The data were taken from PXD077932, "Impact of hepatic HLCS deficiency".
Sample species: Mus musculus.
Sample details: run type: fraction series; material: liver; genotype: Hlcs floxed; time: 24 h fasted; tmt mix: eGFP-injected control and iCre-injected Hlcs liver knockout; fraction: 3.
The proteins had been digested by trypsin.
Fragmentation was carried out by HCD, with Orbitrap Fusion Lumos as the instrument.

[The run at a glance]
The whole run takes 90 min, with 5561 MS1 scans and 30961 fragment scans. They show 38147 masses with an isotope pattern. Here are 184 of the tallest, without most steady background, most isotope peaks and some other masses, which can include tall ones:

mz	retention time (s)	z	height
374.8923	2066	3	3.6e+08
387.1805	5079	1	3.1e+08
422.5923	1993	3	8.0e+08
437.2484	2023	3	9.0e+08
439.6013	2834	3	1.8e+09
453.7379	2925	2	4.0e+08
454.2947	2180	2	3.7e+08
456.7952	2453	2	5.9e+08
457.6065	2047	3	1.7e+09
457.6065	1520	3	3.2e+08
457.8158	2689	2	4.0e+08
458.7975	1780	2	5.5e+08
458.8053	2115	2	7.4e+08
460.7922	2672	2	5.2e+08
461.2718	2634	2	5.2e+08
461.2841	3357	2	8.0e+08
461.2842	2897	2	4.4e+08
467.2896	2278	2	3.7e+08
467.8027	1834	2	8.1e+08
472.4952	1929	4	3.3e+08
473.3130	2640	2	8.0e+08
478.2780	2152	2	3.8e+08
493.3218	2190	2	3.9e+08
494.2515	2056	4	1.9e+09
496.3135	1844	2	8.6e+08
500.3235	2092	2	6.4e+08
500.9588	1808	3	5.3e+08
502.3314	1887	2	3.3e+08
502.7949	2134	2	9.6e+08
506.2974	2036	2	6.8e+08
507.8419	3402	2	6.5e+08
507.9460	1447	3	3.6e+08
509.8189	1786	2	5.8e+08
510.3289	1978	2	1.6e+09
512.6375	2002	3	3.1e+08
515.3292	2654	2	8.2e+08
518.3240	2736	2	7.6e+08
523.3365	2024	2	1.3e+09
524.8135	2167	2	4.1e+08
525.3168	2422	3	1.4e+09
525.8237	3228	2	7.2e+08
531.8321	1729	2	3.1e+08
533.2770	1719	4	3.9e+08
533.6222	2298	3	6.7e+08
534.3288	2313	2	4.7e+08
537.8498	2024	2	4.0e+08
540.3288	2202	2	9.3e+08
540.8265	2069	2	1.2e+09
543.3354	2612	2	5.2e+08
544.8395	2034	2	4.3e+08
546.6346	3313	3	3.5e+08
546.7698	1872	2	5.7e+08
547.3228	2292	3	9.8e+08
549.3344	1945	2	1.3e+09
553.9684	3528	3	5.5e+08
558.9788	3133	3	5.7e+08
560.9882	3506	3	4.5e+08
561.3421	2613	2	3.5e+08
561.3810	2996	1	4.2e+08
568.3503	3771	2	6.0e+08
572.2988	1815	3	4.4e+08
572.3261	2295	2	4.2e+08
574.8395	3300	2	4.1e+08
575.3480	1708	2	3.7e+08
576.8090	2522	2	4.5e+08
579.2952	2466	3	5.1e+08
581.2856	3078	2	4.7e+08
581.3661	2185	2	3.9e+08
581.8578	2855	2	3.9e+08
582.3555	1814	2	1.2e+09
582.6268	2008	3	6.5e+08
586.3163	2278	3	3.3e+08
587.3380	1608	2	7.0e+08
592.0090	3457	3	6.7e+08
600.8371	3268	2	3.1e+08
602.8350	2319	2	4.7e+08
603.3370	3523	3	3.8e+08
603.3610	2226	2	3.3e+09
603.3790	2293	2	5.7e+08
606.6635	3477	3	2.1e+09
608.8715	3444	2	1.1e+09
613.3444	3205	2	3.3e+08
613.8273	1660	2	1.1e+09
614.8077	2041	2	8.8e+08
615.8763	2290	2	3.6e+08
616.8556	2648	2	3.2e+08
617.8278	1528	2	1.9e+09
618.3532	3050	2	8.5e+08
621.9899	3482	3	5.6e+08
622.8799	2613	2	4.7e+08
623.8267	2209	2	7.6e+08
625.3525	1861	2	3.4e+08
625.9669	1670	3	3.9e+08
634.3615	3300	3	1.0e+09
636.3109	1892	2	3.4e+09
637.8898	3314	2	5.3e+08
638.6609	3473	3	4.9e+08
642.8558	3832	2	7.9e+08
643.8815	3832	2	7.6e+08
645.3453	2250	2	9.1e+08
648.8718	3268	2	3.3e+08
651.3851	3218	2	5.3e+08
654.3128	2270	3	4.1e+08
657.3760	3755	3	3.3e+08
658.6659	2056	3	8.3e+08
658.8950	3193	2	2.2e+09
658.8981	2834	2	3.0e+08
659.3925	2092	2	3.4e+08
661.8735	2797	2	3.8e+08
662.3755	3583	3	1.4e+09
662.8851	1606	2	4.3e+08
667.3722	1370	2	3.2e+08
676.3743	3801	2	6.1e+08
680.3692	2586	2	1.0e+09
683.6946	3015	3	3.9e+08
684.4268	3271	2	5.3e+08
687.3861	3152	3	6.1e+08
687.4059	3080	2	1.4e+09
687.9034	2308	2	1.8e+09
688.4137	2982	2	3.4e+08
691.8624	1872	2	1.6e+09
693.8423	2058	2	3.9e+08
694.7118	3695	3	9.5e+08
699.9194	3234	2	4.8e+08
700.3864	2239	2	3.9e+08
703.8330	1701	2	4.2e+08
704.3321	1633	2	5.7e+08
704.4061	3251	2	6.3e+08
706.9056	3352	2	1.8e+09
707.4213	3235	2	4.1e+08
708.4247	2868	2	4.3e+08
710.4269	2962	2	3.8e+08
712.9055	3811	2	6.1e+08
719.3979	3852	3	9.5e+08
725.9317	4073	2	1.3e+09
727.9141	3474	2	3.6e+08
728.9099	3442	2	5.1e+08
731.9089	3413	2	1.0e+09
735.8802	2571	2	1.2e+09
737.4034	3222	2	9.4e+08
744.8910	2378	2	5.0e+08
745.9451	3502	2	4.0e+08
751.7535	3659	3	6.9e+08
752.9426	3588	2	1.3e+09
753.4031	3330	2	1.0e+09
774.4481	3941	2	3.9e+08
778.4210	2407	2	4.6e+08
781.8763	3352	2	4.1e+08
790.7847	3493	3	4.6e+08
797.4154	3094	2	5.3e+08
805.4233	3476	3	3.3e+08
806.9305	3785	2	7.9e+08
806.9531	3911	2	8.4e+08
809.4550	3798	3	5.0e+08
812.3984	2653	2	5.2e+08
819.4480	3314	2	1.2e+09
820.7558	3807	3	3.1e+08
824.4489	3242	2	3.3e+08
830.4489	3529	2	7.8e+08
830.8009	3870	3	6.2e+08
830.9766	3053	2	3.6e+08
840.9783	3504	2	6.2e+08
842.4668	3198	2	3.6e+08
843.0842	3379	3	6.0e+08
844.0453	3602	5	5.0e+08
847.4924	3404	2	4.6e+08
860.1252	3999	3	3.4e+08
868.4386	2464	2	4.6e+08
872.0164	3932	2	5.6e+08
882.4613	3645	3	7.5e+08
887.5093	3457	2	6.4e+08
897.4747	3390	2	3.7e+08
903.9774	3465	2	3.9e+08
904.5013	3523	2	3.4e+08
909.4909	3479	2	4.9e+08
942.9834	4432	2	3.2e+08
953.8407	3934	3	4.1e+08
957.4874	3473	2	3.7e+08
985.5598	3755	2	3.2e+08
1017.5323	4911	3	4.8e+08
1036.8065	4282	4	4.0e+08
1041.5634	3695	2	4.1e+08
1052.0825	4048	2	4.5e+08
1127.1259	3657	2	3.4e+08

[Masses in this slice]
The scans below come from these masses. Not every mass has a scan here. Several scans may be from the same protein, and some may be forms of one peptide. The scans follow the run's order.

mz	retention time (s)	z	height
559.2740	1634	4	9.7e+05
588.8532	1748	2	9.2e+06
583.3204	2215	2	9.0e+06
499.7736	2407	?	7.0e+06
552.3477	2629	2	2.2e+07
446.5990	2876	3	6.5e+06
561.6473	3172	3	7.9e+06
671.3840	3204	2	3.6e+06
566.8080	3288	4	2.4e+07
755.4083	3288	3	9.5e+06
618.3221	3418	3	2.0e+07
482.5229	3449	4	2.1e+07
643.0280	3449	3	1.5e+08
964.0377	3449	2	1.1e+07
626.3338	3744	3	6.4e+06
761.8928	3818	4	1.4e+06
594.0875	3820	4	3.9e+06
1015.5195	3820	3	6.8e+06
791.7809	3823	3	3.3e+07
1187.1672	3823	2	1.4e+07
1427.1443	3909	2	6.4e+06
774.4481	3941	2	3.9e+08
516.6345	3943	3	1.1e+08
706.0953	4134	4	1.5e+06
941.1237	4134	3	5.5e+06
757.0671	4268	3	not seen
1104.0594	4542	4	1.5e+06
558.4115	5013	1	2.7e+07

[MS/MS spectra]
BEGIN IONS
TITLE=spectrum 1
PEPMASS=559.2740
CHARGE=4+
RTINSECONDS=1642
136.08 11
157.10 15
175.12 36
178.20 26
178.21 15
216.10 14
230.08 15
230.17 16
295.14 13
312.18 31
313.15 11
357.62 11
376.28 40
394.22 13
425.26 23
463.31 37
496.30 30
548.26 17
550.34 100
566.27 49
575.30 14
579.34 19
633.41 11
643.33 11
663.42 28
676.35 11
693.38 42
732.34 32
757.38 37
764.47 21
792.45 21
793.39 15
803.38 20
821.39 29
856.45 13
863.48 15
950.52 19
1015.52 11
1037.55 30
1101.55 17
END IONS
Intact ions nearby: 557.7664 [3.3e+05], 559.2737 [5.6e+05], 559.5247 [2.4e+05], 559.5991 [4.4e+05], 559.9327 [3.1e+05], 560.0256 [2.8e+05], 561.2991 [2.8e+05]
Likeliest peptide: LGNHGSPSAPSQSSAVNM[Oxidation]ALHR
Confidence: 90%
Alternative assignments: none in contention
Source protein: Growth factor receptor-bound protein 14 (Grb14, Q9JLM9)
Assignments:
  175.12 y(1)
  295.14 internal PSQ-H2O
  312.18 y(2)
  313.15 internal PSQ
  425.26 y(3)
  496.30 y(4)
  548.26 b(6)-H2O
  566.27 b(6)
  579.34 y(5)-CH4SO
  643.33 y(5)
  693.38 y(6)-CH4SO
  732.34 b(8)-H2O
  757.38 y(6)
  792.45 y(7)-CH4SO
  793.39 a(9)
  803.38 b(9)-H2O
  821.39 b(9)
  856.45 y(7)
  863.48 y(8)-CH4SO
  950.52 y(9)-CH4SO
  1037.55 y(10)-CH4SO
  1101.55 y(10)

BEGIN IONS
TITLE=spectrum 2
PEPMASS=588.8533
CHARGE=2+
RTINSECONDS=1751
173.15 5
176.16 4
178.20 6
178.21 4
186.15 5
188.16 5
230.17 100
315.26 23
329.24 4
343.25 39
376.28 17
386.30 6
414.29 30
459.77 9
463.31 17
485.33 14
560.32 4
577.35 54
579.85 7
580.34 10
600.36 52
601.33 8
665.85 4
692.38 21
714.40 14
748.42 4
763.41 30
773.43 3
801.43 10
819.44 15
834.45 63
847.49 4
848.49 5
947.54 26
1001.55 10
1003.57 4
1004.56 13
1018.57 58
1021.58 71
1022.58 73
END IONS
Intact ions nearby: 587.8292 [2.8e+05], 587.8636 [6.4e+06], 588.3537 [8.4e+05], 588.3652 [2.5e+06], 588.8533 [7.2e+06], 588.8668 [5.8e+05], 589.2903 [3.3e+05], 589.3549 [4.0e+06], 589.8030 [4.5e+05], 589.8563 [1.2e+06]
Likeliest peptide: [TMT6plex]-LAADNSK[TMT6plex]
Confidence: 99%
Alternative assignments: none in contention
Source protein: Interferon regulatory factor 3 (Irf3, P70671)
Assignments:
  230.17 cleaved tag
  315.26 a(1)
  343.25 b(1)
  376.28 y(1)
  386.30 a(2)
  414.29 b(2)
  463.31 y(2)
  485.33 b(3)
  560.32 y(3)-NH3
  577.35 y(3)
  579.85 precursor-H2O^2
  580.34 precursor-NH3^2
  600.36 b(4)
  692.38 y(4)
  714.40 b(5)
  763.41 y(5)
  773.43 a(6)
  801.43 b(6)
  834.45 y(6)

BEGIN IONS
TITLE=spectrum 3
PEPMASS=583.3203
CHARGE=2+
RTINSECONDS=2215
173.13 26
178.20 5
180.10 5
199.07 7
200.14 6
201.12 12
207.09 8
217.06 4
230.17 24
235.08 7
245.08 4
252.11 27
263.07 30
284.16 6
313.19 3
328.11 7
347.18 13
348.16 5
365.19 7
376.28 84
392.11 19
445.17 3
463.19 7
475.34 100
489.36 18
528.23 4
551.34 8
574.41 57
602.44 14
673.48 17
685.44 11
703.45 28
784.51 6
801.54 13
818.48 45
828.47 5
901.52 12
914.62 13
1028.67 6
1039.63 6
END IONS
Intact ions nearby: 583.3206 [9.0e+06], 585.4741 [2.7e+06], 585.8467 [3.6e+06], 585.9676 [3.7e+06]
Likeliest peptide: SLM[Oxidation]DEVVK[TMT6plex]
Confidence: 99%
Alternative assignments: none in contention
Source protein: Phosphoglycerate kinase 1 (Pgk1, P09411)
Assignments:
  173.13 a(2)
  201.12 b(2)
  230.17 cleaved tag
  245.08 internal DE
  263.07 internal M[Oxidation]D
  284.16 b(3)-CH4SO
  348.16 b(3)
  376.28 y(1)
  392.11 internal M[Oxidation]DE
  445.17 b(4)-H2O
  463.19 b(4)
  475.34 y(2)
  528.23 b(5)-CH4SO
  574.41 y(3)
  685.44 y(4)-H2O
  703.45 y(4)
  818.48 y(5)
  901.52 y(6)-CH4SO

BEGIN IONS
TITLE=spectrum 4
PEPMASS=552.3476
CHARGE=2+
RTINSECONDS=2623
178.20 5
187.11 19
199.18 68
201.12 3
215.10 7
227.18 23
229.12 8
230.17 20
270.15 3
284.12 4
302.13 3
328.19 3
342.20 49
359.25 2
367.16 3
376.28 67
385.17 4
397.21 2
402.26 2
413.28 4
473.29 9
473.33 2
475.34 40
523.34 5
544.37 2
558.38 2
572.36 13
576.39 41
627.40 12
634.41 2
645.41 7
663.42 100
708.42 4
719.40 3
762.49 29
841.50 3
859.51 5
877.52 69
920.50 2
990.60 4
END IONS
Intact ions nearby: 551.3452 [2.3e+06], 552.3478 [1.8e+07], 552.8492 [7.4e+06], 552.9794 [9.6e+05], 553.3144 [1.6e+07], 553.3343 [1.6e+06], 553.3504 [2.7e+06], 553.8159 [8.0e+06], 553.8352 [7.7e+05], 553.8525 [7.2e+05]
Likeliest peptide: IIDVSTVK[TMT6plex]
Confidence: 99%
Alternative assignments: none in contention
Source protein: Oligoribonuclease, mitochondrial (Rexo2, Q9D8S4)
Assignments:
  187.11 internal VS
  199.18 a(2)
  201.12 internal TV
  215.10 internal DV
  227.18 b(2)
  229.12 internal ID
  230.17 cleaved tag
  284.12 internal DVS-H2O
  302.13 internal DVS
  328.19 internal IDV
  342.20 b(3)
  359.25 y(1)-NH3
  376.28 y(1)
  475.34 y(2)
  558.38 y(3)-H2O
  576.39 y(3)
  645.41 y(4)-H2O
  663.42 y(4)
  762.49 y(5)
  859.51 y(6)-H2O
  877.52 y(6)
  990.60 y(7)

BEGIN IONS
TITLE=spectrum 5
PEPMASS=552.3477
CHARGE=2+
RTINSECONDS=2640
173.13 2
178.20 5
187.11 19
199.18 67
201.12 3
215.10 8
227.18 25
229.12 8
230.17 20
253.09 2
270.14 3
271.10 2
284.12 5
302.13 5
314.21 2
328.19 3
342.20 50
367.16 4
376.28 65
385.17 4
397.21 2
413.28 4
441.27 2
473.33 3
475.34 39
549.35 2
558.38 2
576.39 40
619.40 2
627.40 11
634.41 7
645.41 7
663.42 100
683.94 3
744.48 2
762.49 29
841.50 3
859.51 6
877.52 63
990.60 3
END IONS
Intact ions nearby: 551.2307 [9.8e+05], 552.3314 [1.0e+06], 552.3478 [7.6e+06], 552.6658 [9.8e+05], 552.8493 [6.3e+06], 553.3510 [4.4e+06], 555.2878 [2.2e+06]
The same precursor as scan 4 and at about the same time. The peaks in common include scan 4's b(3), y(1), y(2), y(3), y(4), y(5), y(6) and y(7).
Likeliest peptide: IIDVSTVK[TMT6plex]
Confidence: 99%
Alternative assignments: none in contention
Source protein: Oligoribonuclease, mitochondrial (Rexo2, Q9D8S4)
Assignments:
  173.13 internal TV-CO
  187.11 internal VS
  199.18 a(2)
  201.12 internal TV
  215.10 internal DV
  227.18 b(2)
  229.12 internal ID
  230.17 cleaved tag
  284.12 internal DVS-H2O
  302.13 internal DVS
  314.21 a(3)
  328.19 internal IDV
  342.20 b(3)
  376.28 y(1)
  413.28 a(4)
  441.27 b(4)
  475.34 y(2)
  558.38 y(3)-H2O
  576.39 y(3)
  645.41 y(4)-H2O
  663.42 y(4)
  744.48 y(5)-H2O
  762.49 y(5)
  859.51 y(6)-H2O
  877.52 y(6)
  990.60 y(7)

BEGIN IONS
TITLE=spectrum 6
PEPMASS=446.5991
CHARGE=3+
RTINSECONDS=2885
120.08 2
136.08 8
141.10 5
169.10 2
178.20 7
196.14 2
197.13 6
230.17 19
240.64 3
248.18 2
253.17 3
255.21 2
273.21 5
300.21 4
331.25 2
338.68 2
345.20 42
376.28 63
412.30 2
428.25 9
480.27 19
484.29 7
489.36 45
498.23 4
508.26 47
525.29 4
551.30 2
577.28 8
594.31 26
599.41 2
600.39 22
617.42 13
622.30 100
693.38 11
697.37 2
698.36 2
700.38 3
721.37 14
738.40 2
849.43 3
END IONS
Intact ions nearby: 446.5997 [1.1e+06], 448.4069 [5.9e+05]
Likeliest peptide: [TMT6plex]-DYNVQIK[TMT6plex]
Confidence: 99%
Alternative assignments: none in contention
Source protein: Vigilin (Hdlbp, Q8VDJ3)
Assignments:
  136.08 immonium Y
  230.17 cleaved tag
  345.20 b(1)
  376.28 y(1)
  480.27 a(2)
  489.36 y(2)
  508.26 b(2)
  594.31 a(3)
  599.41 y(3)-H2O
  600.39 y(3)-NH3
  617.42 y(3)
  622.30 b(3)
  693.38 a(4)
  721.37 b(4)
  849.43 b(5)

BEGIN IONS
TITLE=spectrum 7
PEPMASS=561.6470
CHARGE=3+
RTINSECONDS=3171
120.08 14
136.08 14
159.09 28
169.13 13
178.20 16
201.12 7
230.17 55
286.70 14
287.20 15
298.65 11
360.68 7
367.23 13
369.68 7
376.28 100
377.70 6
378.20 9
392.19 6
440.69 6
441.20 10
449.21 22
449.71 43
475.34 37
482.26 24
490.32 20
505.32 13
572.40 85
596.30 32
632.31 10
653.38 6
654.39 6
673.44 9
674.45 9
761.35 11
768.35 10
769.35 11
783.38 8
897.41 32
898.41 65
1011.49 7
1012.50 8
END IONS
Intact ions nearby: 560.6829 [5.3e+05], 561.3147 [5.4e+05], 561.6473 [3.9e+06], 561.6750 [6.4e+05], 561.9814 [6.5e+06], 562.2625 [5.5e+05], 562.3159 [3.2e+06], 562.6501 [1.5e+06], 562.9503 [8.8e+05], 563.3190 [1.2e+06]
Likeliest peptide: [TMT6plex]-HDNWDLTPVK[TMT6plex]
Confidence: 99%
Alternative assignments: none in contention
Source protein: Serum paraoxonase/lactonase 3 (Pon3, Q62087)
Assignments:
  159.09 immonium W
  230.17 cleaved tag
  286.70 y(3)^2
  298.65 b(3)^2
  367.23 b(1)
  376.28 y(1)
  440.69 b(5)-NH3^2
  449.21 b(5)^2
  475.34 y(2)
  482.26 b(2)
  572.40 y(3)
  596.30 b(3)
  673.44 y(4)
  897.41 b(5)

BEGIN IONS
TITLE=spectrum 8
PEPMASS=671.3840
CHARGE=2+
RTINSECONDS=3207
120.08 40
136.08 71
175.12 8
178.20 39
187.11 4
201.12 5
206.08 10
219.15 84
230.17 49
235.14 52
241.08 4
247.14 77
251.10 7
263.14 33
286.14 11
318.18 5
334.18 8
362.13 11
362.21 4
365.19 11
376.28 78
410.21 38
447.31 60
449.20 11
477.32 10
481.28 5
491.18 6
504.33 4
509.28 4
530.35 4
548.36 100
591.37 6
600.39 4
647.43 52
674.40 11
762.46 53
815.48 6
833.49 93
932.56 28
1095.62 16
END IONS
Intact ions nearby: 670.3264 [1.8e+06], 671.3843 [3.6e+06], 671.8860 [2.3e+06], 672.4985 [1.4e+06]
Likeliest peptide: FVYVADVTAK[TMT6plex]
Confidence: 99%
Alternative assignments: none in contention
Source protein: Serum paraoxonase/lactonase 3 (Pon3, Q62087)
Assignments:
  120.08 immonium F
  136.08 immonium Y
  201.12 internal VT
  219.15 a(2)
  230.17 cleaved tag
  235.14 internal VY-CO
  247.14 b(2)
  263.14 internal VY
  286.14 internal VAD
  334.18 internal YVA
  362.21 internal VYV
  376.28 y(1)
  410.21 b(3)
  447.31 y(2)
  449.20 internal YVAD
  481.28 a(4)
  509.28 b(4)
  530.35 y(3)-H2O
  548.36 y(3)
  647.43 y(4)
  762.46 y(5)
  815.48 y(6)-H2O
  833.49 y(6)
  932.56 y(7)
  1095.62 y(8)

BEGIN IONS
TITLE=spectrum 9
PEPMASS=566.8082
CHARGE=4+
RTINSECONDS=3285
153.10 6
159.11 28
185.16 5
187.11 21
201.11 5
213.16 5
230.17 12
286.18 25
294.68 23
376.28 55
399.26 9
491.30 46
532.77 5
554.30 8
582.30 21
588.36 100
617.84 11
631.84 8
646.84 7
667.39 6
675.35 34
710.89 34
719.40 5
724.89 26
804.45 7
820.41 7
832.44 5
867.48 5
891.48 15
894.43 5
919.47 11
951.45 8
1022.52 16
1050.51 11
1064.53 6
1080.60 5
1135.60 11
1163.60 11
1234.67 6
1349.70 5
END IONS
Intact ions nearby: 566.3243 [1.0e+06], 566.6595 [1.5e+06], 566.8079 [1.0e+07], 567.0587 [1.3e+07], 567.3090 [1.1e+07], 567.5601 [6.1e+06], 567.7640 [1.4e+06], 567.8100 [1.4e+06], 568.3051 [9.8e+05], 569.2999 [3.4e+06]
Likeliest peptide: SVVLMSHLGRPDGVPMPDK[TMT6plex]
Confidence: 99%
Alternative assignments: none in contention
Source protein: Phosphoglycerate kinase 1 (Pgk1, P09411)
Assignments:
  159.11 a(2)
  185.16 internal VL-CO
  187.11 b(2)
  213.16 internal VL
  230.17 cleaved tag
  286.18 b(3)
  294.68 y(3)^2
  376.28 y(1)
  399.26 b(4)
  491.30 y(2)
  588.36 y(3)
  646.84 b(12)^2
  675.35 b(13)^2
  719.40 y(4)
  724.89 b(14)^2
  867.48 b(8)
  1080.60 b(10)
  1349.70 b(13)

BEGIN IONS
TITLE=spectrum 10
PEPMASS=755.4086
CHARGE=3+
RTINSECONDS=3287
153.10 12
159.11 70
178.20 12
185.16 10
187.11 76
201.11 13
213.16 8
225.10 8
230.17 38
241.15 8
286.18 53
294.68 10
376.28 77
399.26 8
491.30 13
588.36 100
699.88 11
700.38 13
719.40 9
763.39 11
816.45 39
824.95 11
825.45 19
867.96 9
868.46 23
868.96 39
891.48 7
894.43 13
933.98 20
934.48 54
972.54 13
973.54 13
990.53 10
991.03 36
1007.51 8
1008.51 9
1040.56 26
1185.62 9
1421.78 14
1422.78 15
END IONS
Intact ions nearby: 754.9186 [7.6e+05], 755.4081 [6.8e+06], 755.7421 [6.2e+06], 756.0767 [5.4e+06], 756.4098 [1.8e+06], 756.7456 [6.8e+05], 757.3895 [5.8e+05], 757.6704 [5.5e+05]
Same neutral mass as scan 9, at another charge and at about the same time. The peaks in common include scan 9's b(2), b(3), b(4), y(1), y(2), y(3), y(3)^2 and y(4).
Likeliest peptide: SVVLMSHLGRPDGVPMPDK[TMT6plex]
Confidence: 99%
Alternative assignments: none in contention
Source protein: Phosphoglycerate kinase 1 (Pgk1, P09411)
Assignments:
  159.11 a(2)
  185.16 internal VL-CO
  187.11 b(2)
  213.16 internal VL
  225.10 internal SH
  230.17 cleaved tag
  286.18 b(3)
  294.68 y(3)^2
  376.28 y(1)
  399.26 b(4)
  491.30 y(2)
  588.36 y(3)
  719.40 y(4)
  816.45 y(5)
  867.96 y(14)^2
  972.54 y(7)
  973.54 y(7)+i

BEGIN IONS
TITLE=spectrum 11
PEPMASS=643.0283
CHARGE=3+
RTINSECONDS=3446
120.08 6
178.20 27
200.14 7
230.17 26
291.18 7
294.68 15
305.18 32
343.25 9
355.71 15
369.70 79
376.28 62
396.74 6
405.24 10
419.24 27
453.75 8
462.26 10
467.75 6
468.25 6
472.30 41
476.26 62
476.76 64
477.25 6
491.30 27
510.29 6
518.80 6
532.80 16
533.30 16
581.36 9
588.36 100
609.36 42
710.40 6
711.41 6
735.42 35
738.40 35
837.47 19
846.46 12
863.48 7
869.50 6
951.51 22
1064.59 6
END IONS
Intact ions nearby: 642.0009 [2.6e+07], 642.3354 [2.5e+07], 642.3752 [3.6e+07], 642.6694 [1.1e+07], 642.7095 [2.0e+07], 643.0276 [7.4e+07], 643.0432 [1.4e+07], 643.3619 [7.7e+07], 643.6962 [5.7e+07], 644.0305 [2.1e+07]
Likeliest peptide: [TMT6plex]-LEHEVNIQFPDK[TMT6plex]
Confidence: 99%
Alternative assignments: none in contention
Source protein: Vigilin (Hdlbp, Q8VDJ3)
Assignments:
  120.08 immonium F
  230.17 cleaved tag
  294.68 y(3)^2
  305.18 b(3)^2
  343.25 b(1)
  369.70 b(4)^2
  376.28 y(1)
  419.24 b(5)^2
  472.30 b(2)
  476.26 b(6)^2
  476.76 b(6)^2+i
  491.30 y(2)
  532.80 b(7)^2
  533.30 b(7)^2+i
  581.36 a(3)
  588.36 y(3)
  609.36 b(3)
  710.40 a(4)
  735.42 y(4)
  738.40 b(4)
  837.47 b(5)
  846.46 y(5)-NH3
  863.48 y(5)
  951.51 b(6)
  1064.59 b(7)

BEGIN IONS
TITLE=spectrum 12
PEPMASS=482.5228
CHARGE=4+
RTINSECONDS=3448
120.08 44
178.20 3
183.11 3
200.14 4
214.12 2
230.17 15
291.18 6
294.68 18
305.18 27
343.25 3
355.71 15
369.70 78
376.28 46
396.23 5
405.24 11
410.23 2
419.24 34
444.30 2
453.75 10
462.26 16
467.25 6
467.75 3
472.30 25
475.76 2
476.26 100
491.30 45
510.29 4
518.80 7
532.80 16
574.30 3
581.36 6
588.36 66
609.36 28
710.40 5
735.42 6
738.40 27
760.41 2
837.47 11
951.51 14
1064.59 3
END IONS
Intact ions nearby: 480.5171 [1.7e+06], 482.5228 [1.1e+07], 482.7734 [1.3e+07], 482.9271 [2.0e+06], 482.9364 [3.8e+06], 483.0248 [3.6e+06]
The same neutral mass as scan 11, in a different charge state and at about the same time. The peaks in common include scan 11's b(6)^2, b(7), b(7)^2, y(1), y(2), y(3), y(3)^2 and y(4).
Likeliest peptide: [TMT6plex]-LEHEVNIQFPDK[TMT6plex]
Confidence: 99%
Alternative assignments: none in contention
Source protein: Vigilin (Hdlbp, Q8VDJ3)
Assignments:
  120.08 immonium F
  214.12 internal VN
  230.17 cleaved tag
  294.68 y(3)^2
  305.18 b(3)^2
  343.25 b(1)
  369.70 b(4)^2
  376.28 y(1)
  410.23 b(5)-H2O^2
  419.24 b(5)^2
  444.30 a(2)
  467.25 b(6)-H2O^2
  467.75 b(6)-NH3^2
  472.30 b(2)
  476.26 b(6)^2
  491.30 y(2)
  532.80 b(7)^2
  581.36 a(3)
  588.36 y(3)
  609.36 b(3)
  710.40 a(4)
  735.42 y(4)
  738.40 b(4)
  837.47 b(5)
  951.51 b(6)
  1064.59 b(7)

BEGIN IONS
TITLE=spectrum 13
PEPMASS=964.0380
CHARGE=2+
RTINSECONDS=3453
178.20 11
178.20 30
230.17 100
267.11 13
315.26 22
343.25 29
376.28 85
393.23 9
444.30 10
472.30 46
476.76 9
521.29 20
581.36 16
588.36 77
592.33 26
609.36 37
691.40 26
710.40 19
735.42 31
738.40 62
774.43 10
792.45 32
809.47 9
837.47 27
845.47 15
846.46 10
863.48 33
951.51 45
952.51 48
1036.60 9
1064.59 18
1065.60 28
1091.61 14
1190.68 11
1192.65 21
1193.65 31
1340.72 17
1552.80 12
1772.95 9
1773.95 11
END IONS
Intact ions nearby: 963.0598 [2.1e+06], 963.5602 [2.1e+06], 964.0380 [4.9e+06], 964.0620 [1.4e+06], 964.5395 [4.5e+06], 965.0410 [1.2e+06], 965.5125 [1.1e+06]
Same neutral mass as scan 12, at another charge and at about the same time. Recurring here: scan 12's b(3), b(4), b(5), b(6), b(7), y(1), y(3) and y(4).
Likeliest peptide: [TMT6plex]-LEHEVNIQFPDK[TMT6plex]
Confidence: 99%
Alternative assignments: none in contention
Source protein: Vigilin (Hdlbp, Q8VDJ3)
Assignments:
  230.17 cleaved tag
  267.11 internal EH
  315.26 a(1)
  343.25 b(1)
  376.28 y(1)
  444.30 a(2)
  472.30 b(2)
  581.36 a(3)
  588.36 y(3)
  609.36 b(3)
  710.40 a(4)
  735.42 y(4)
  738.40 b(4)
  809.47 a(5)
  837.47 b(5)
  845.47 y(5)-H2O
  846.46 y(5)-NH3
  863.48 y(5)
  951.51 b(6)
  952.51 b(6)+i
  1036.60 a(7)
  1064.59 b(7)
  1192.65 b(8)
  1193.65 b(8)+i

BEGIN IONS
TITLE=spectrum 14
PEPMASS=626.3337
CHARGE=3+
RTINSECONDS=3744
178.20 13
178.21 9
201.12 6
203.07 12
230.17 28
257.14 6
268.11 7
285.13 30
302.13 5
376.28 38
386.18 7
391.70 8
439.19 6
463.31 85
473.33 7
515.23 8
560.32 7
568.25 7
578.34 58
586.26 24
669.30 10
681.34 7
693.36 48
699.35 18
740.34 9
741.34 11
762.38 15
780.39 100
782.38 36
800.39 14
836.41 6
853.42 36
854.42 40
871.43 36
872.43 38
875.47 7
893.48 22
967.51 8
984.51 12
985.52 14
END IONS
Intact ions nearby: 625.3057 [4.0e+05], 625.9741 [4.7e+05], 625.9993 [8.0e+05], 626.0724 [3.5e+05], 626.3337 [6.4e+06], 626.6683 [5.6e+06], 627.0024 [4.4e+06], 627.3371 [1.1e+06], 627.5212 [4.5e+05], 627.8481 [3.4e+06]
Likeliest peptide: FHTEALTALLSDDSK[TMT6plex]
Confidence: 99%
Alternative assignments: none in contention
Source protein: Eukaryotic peptide chain release factor subunit 1 (Etf1, Q8BWY3)
Assignments:
  201.12 internal LS
  203.07 internal SD
  230.17 cleaved tag
  257.14 a(2)
  285.13 b(2)
  302.13 internal TEA
  376.28 y(1)
  386.18 b(3)
  391.70 b(7)-H2O^2
  439.19 internal HTEA
  463.31 y(2)
  515.23 b(4)
  560.32 y(3)-H2O
  568.25 b(5)-H2O
  578.34 y(3)
  586.26 b(5)
  681.34 b(6)-H2O
  693.36 y(4)
  699.35 b(6)
  762.38 y(5)-H2O
  780.39 y(5)
  782.38 b(7)-H2O
  800.39 b(7)
  853.42 b(8)-H2O
  871.43 b(8)
  872.43 b(8)+i
  875.47 y(6)-H2O
  893.48 y(6)
  984.51 b(9)
  985.52 b(9)+i

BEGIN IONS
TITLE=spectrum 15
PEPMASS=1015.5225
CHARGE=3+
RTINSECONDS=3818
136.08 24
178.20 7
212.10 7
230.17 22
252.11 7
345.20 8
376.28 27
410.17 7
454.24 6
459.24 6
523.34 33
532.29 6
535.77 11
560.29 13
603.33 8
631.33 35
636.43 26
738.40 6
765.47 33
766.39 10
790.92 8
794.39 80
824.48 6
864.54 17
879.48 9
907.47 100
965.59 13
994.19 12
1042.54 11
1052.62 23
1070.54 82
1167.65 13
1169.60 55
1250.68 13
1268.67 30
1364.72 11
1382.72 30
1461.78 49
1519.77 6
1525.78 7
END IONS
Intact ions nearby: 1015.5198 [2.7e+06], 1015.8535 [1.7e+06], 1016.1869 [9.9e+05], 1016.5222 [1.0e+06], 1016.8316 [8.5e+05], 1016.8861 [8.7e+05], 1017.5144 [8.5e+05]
Likeliest peptide: [TMT6plex]-DNTAYLYVVNHPNM[Oxidation]DSTVEIFK[TMT6plex]
Confidence: 99%
Alternative assignments: none in contention
Source protein: Serum paraoxonase/lactonase 3 (Pon3, Q62087)
Assignments:
  136.08 immonium Y
  212.10 internal PN
  230.17 cleaved tag
  252.11 internal NH
  345.20 b(1)
  376.28 y(1)
  459.24 b(2)
  523.34 y(2)
  532.29 a(3)
  560.29 b(3)
  603.33 a(4)
  631.33 b(4)
  636.43 y(3)
  765.47 y(4)
  766.39 a(5)
  794.39 b(5)
  864.54 y(5)
  879.48 a(6)
  907.47 b(6)
  965.59 y(6)
  994.19 precursor-CH4SO^3
  1042.54 a(7)
  1052.62 y(7)
  1070.54 b(7)
  1167.65 y(8)
  1169.60 b(8)
  1250.68 y(9)-CH4SO
  1268.67 b(9)
  1364.72 y(10)-CH4SO
  1382.72 b(10)
  1461.78 y(11)-CH4SO
  1519.77 b(11)
  1525.78 y(11)

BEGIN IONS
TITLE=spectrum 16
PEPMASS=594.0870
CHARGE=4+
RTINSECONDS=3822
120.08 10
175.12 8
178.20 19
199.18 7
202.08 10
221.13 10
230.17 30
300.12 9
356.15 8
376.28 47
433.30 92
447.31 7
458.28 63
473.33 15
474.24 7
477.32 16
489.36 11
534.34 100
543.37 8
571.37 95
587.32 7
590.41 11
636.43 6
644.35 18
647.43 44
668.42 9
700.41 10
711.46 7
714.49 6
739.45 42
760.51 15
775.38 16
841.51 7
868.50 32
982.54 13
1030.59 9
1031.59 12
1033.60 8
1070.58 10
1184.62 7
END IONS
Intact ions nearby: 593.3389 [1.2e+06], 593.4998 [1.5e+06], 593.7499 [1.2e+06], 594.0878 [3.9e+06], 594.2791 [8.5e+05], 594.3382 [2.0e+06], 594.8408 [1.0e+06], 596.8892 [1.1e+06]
Likeliest peptide: [TMT6plex]-IDLPAENSNSETIIITGK[TMT6plex]
Confidence: 99%
Alternative assignments: none in contention
Source protein: Vigilin (Hdlbp, Q8VDJ3)
Assignments:
  202.08 internal NS
  230.17 cleaved tag
  376.28 y(1)
  433.30 y(2)
  458.28 b(2)
  534.34 y(3)
  543.37 a(3)
  571.37 b(3)
  647.43 y(4)
  668.42 b(4)
  711.46 a(5)
  739.45 b(5)
  760.51 y(5)
  868.50 b(6)
  982.54 b(7)

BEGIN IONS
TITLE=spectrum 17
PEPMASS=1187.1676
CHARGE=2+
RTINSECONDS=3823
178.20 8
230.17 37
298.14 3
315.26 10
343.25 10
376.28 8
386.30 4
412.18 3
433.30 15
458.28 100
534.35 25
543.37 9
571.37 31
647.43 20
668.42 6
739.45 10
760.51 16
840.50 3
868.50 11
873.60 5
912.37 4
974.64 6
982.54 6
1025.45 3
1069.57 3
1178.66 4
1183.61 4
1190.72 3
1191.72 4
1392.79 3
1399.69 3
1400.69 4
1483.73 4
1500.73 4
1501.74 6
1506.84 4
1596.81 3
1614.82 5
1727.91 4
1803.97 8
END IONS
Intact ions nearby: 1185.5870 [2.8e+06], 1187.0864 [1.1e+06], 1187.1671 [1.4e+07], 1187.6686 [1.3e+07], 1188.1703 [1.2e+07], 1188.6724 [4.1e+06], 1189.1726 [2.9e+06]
The same neutral mass as scan 16, at another charge and at about the same time. The peaks in common include scan 16's b(5), b(6), b(7), y(1), y(2), y(3), y(4) and y(5).
Likeliest peptide: [TMT6plex]-IDLPAENSNSETIIITGK[TMT6plex]
Confidence: 99%
Alternative assignments: none in contention
Source protein: Vigilin (Hdlbp, Q8VDJ3)
Assignments:
  230.17 cleaved tag
  298.14 internal PAE
  315.26 a(1)
  343.25 b(1)
  376.28 y(1)
  412.18 internal PAEN
  433.30 y(2)
  458.28 b(2)
  534.35 y(3)
  543.37 a(3)
  571.37 b(3)
  647.43 y(4)
  668.42 b(4)
  739.45 b(5)
  760.51 y(5)
  840.50 a(6)
  868.50 b(6)
  873.60 y(6)
  974.64 y(7)
  982.54 b(7)
  1069.57 b(8)
  1178.66 precursor-NH3^2
  1183.61 b(9)
  1190.72 y(9)
  1191.72 y(9)+i
  1399.69 b(11)
  1400.69 b(11)+i
  1500.73 b(12)
  1501.74 b(12)+i

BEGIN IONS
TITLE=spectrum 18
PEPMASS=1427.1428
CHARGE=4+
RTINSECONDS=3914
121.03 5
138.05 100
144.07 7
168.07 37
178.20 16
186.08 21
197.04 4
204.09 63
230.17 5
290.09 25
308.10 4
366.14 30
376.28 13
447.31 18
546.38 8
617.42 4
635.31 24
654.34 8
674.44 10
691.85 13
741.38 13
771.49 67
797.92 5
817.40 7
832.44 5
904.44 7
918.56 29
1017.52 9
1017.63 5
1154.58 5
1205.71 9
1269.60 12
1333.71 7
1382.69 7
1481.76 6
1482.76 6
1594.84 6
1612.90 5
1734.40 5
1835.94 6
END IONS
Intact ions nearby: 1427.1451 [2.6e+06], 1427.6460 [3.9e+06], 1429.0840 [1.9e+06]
Likeliest peptide: unknown

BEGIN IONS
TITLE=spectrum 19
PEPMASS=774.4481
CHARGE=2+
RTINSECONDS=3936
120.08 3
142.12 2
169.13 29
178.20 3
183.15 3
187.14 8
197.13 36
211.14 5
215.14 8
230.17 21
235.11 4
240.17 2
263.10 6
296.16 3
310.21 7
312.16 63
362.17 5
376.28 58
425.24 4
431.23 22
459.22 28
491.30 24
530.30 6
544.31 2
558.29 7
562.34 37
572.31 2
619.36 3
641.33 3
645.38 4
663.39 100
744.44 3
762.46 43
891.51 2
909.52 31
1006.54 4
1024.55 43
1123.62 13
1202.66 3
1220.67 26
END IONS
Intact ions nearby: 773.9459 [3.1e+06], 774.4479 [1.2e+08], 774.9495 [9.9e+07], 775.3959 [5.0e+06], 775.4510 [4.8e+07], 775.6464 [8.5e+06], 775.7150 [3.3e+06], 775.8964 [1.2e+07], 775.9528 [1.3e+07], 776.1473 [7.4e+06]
Likeliest peptide: ITLPVDFVTADK[TMT6plex]
Confidence: 99%
Alternative assignments: none in contention
Source protein: Phosphoglycerate kinase 1 (Pgk1, P09411)
Assignments:
  120.08 immonium F
  183.15 internal LP-CO
  187.14 a(2)
  197.13 b(2)-H2O
  211.14 internal LP
  215.14 b(2)
  230.17 cleaved tag
  235.11 internal DF-CO
  263.10 internal DF
  310.21 b(3)-H2O
  312.16 internal PVD
  362.17 internal VDF
  376.28 y(1)
  425.24 internal LPVD
  459.22 internal PVDF
  491.30 y(2)
  558.29 internal PVDFV
  562.34 y(3)
  645.38 y(4)-H2O
  663.39 y(4)
  744.44 y(5)-H2O
  762.46 y(5)
  891.51 y(6)-H2O
  909.52 y(6)
  1006.54 y(7)-H2O
  1024.55 y(7)
  1123.62 y(8)
  1202.66 y(9)-H2O
  1220.67 y(9)

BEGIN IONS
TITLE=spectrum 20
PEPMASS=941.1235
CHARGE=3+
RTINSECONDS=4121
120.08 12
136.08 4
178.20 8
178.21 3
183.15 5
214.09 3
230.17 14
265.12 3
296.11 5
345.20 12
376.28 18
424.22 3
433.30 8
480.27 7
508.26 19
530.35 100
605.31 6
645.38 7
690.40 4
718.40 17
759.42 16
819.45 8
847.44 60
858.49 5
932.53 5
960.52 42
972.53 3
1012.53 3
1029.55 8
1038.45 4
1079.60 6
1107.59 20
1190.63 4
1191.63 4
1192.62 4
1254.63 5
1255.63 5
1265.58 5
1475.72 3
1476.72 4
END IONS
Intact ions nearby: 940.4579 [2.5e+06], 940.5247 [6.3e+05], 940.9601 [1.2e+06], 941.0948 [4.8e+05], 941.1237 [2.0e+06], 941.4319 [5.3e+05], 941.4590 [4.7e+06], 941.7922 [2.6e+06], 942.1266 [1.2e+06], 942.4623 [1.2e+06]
Likeliest peptide: [TMT6plex]-DYPLELFM[Oxidation]SQC[Carbamidomethyl]YGNVNDPGK[TMT6plex]
Confidence: 99%
Alternative assignments: none in contention
Source protein: 2-oxoisovalerate dehydrogenase subunit alpha, mitochondrial (Bckdha, P50136)
Assignments:
  120.08 immonium F
  136.08 immonium Y
  230.17 cleaved tag
  345.20 b(1)
  376.28 y(1)
  433.30 y(2)
  480.27 a(2)
  508.26 b(2)
  530.35 y(3)
  605.31 b(3)
  645.38 y(4)
  690.40 a(4)
  718.40 b(4)
  759.42 y(5)
  819.45 a(5)
  847.44 b(5)
  858.49 y(6)
  932.53 a(6)
  960.52 b(6)
  972.53 y(7)
  1012.53 y(8)-NH3
  1029.55 y(8)
  1079.60 a(7)
  1107.59 b(7)
  1190.63 b(8)-CH4SO
  1191.63 b(8)-CH4SO+i
  1192.62 y(9)
  1254.63 b(8)
  1255.63 b(8)+i

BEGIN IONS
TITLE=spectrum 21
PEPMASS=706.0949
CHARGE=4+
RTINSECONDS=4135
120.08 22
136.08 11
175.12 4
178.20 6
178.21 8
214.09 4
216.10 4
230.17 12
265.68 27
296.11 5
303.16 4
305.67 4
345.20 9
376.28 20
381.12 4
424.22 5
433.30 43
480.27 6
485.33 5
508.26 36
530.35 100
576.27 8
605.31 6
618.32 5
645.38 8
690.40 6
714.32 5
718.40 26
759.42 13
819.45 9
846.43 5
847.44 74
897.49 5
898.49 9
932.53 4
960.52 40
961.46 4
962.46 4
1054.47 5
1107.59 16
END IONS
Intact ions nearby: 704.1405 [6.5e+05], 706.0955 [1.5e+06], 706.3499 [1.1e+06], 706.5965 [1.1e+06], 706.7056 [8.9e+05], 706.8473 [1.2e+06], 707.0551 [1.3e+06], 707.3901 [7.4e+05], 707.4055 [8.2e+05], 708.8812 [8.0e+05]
Same neutral mass as scan 20, in a different charge state and at about the same time. Shared peaks include scan 20's b(5), b(6), b(7), y(1), y(2), y(3), y(4) and y(5).
Likeliest peptide: [TMT6plex]-DYPLELFM[Oxidation]SQC[Carbamidomethyl]YGNVNDPGK[TMT6plex]
Confidence: 99%
Alternative assignments: none in contention
Source protein: 2-oxoisovalerate dehydrogenase subunit alpha, mitochondrial (Bckdha, P50136)
Assignments:
  120.08 immonium F
  136.08 immonium Y
  216.10 internal SQ
  230.17 cleaved tag
  265.68 y(3)^2
  345.20 b(1)
  376.28 y(1)
  381.12 internal C[Carbamidomethyl]YG
  433.30 y(2)
  480.27 a(2)
  508.26 b(2)
  530.35 y(3)
  605.31 b(3)
  645.38 y(4)
  690.40 a(4)
  718.40 b(4)
  759.42 y(5)
  819.45 a(5)
  847.44 b(5)
  932.53 a(6)
  960.52 b(6)
  1107.59 b(7)

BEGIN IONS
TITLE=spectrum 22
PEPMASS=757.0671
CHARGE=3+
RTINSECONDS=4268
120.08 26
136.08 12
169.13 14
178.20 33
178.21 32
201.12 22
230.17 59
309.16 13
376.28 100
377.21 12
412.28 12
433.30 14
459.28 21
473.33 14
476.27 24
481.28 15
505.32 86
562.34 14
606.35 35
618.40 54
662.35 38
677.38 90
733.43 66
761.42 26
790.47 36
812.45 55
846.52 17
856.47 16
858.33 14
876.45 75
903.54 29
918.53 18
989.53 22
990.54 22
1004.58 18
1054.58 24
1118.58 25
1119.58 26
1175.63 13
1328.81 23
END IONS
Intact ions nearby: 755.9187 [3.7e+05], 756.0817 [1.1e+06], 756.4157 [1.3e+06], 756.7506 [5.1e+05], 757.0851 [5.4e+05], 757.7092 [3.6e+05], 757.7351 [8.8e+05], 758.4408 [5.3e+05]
Likeliest peptide: [TMT6plex]-M[Oxidation]VWVDLEM[Oxidation]TGLDIEK[TMT6plex]
Confidence: 99%
Alternative assignments: none in contention
Source protein: Oligoribonuclease, mitochondrial (Rexo2, Q9D8S4)
Assignments:
  230.17 cleaved tag
  376.28 y(1)
  377.21 b(1)
  412.28 b(2)-CH4SO
  476.27 b(2)
  505.32 y(2)
  618.40 y(3)
  662.35 b(3)
  733.43 y(4)
  761.42 b(4)
  812.45 b(5)-CH4SO
  846.52 y(5)
  876.45 b(5)
  903.54 y(6)
  989.53 b(6)
  990.54 b(6)+i
  1004.58 y(7)
  1054.58 b(7)-CH4SO
  1118.58 b(7)
  1119.58 b(7)+i

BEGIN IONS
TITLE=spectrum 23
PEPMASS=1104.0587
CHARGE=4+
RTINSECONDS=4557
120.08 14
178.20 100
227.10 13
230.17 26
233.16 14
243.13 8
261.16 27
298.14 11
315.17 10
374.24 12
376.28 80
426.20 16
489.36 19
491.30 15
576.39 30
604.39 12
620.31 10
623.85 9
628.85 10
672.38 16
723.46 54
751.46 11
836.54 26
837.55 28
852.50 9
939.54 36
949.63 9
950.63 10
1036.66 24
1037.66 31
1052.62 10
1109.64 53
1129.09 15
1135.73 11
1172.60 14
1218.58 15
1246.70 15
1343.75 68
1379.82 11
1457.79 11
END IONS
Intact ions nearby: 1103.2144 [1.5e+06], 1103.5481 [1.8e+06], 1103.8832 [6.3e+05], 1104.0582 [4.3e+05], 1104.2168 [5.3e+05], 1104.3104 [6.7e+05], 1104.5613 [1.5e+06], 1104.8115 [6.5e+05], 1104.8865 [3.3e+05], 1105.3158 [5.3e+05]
Likeliest peptide: IFLMDLNEQNPEAQALEISGGLDQESLNPHGISTFIDK[TMT6plex]
Confidence: 90%
Alternative assignments: none in contention
Source protein: Serum paraoxonase/lactonase 3 (Pon3, Q62087)
Assignments:
  120.08 immonium F
  227.10 internal PE
  230.17 cleaved tag
  233.16 a(2)
  243.13 internal LE
  261.16 b(2)
  298.14 internal PEA
  315.17 internal SLN
  374.24 b(3)
  376.28 y(1)
  426.20 internal PEAQ
  491.30 y(2)
  604.39 y(3)
  620.31 b(5)
  623.85 y(9)^2
  672.38 y(10)^2
  751.46 y(4)
  852.50 y(5)
  939.54 y(6)
  1052.62 y(7)
  1109.64 y(8)
  1129.09 y(19)^2
  1172.60 y(20)^2
  1218.58 b(10)
  1246.70 y(9)
  1343.75 y(10)
  1457.79 y(11)

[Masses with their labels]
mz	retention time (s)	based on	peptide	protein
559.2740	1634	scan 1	LGNHGSPSAPSQSSAVNM[Oxidation]ALHR	Grb14
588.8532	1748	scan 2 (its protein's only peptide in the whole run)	[TMT6plex]-LAADNSK[TMT6plex]	Irf3 (rests on one peptide)
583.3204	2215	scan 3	SLM[Oxidation]DEVVK[TMT6plex]	Pgk1
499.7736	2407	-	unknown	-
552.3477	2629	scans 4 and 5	IIDVSTVK[TMT6plex]	Rexo2
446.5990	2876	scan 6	[TMT6plex]-DYNVQIK[TMT6plex]	Hdlbp
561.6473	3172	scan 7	[TMT6plex]-HDNWDLTPVK[TMT6plex]	Pon3
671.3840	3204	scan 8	FVYVADVTAK[TMT6plex]	Pon3
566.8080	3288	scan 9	SVVLMSHLGRPDGVPMPDK[TMT6plex]	Pgk1
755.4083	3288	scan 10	SVVLMSHLGRPDGVPMPDK[TMT6plex]	Pgk1
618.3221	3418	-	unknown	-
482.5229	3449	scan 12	[TMT6plex]-LEHEVNIQFPDK[TMT6plex]	Hdlbp
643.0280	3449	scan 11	[TMT6plex]-LEHEVNIQFPDK[TMT6plex]	Hdlbp
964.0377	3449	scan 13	[TMT6plex]-LEHEVNIQFPDK[TMT6plex]	Hdlbp
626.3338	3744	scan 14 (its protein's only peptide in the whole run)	FHTEALTALLSDDSK[TMT6plex]	Etf1 (rests on one peptide)
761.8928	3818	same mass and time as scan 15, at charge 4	[TMT6plex]-DNTAYLYVVNHPNM[Oxidation]DSTVEIFK[TMT6plex]	Pon3
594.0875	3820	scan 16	[TMT6plex]-IDLPAENSNSETIIITGK[TMT6plex]	Hdlbp
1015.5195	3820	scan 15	[TMT6plex]-DNTAYLYVVNHPNM[Oxidation]DSTVEIFK[TMT6plex]	Pon3
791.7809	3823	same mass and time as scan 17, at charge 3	[TMT6plex]-IDLPAENSNSETIIITGK[TMT6plex]	Hdlbp
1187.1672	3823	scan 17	[TMT6plex]-IDLPAENSNSETIIITGK[TMT6plex]	Hdlbp
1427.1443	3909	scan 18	unknown	-
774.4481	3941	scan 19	ITLPVDFVTADK[TMT6plex]	Pgk1
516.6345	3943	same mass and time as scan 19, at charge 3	ITLPVDFVTADK[TMT6plex]	Pgk1
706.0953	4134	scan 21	[TMT6plex]-DYPLELFM[Oxidation]SQC[Carbamidomethyl]YGNVNDPGK[TMT6plex]	Bckdha
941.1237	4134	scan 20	[TMT6plex]-DYPLELFM[Oxidation]SQC[Carbamidomethyl]YGNVNDPGK[TMT6plex]	Bckdha
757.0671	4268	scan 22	[TMT6plex]-M[Oxidation]VWVDLEM[Oxidation]TGLDIEK[TMT6plex]	Rexo2
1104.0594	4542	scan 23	IFLMDLNEQNPEAQALEISGGLDQESLNPHGISTFIDK[TMT6plex]	Pon3
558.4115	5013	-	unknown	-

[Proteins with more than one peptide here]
- Scans 3, 9, 10 and 19: 3 peptides of Phosphoglycerate kinase 1 (Pgk1, P09411). These scans cover residues 57-75, 280-291 and 354-361 of its 417 residues.
- Scans 4, 5 and 22: 2 peptides of Oligoribonuclease, mitochondrial (Rexo2, Q9D8S4). These scans cover residues 43-57 and 166-173 of its 237 residues.
- Scans 6, 11, 12, 13, 16 and 17: 3 peptides of Vigilin (Hdlbp, Q8VDJ3). These scans cover residues 615-632, 902-908 and 1080-1091 of its 1268 residues.
- Scans 7, 8, 15 and 23: 4 peptides of Serum paraoxonase/lactonase 3 (Pon3, Q62087). These scans cover residues 85-144, 233-242 and 250-259 of its 354 residues.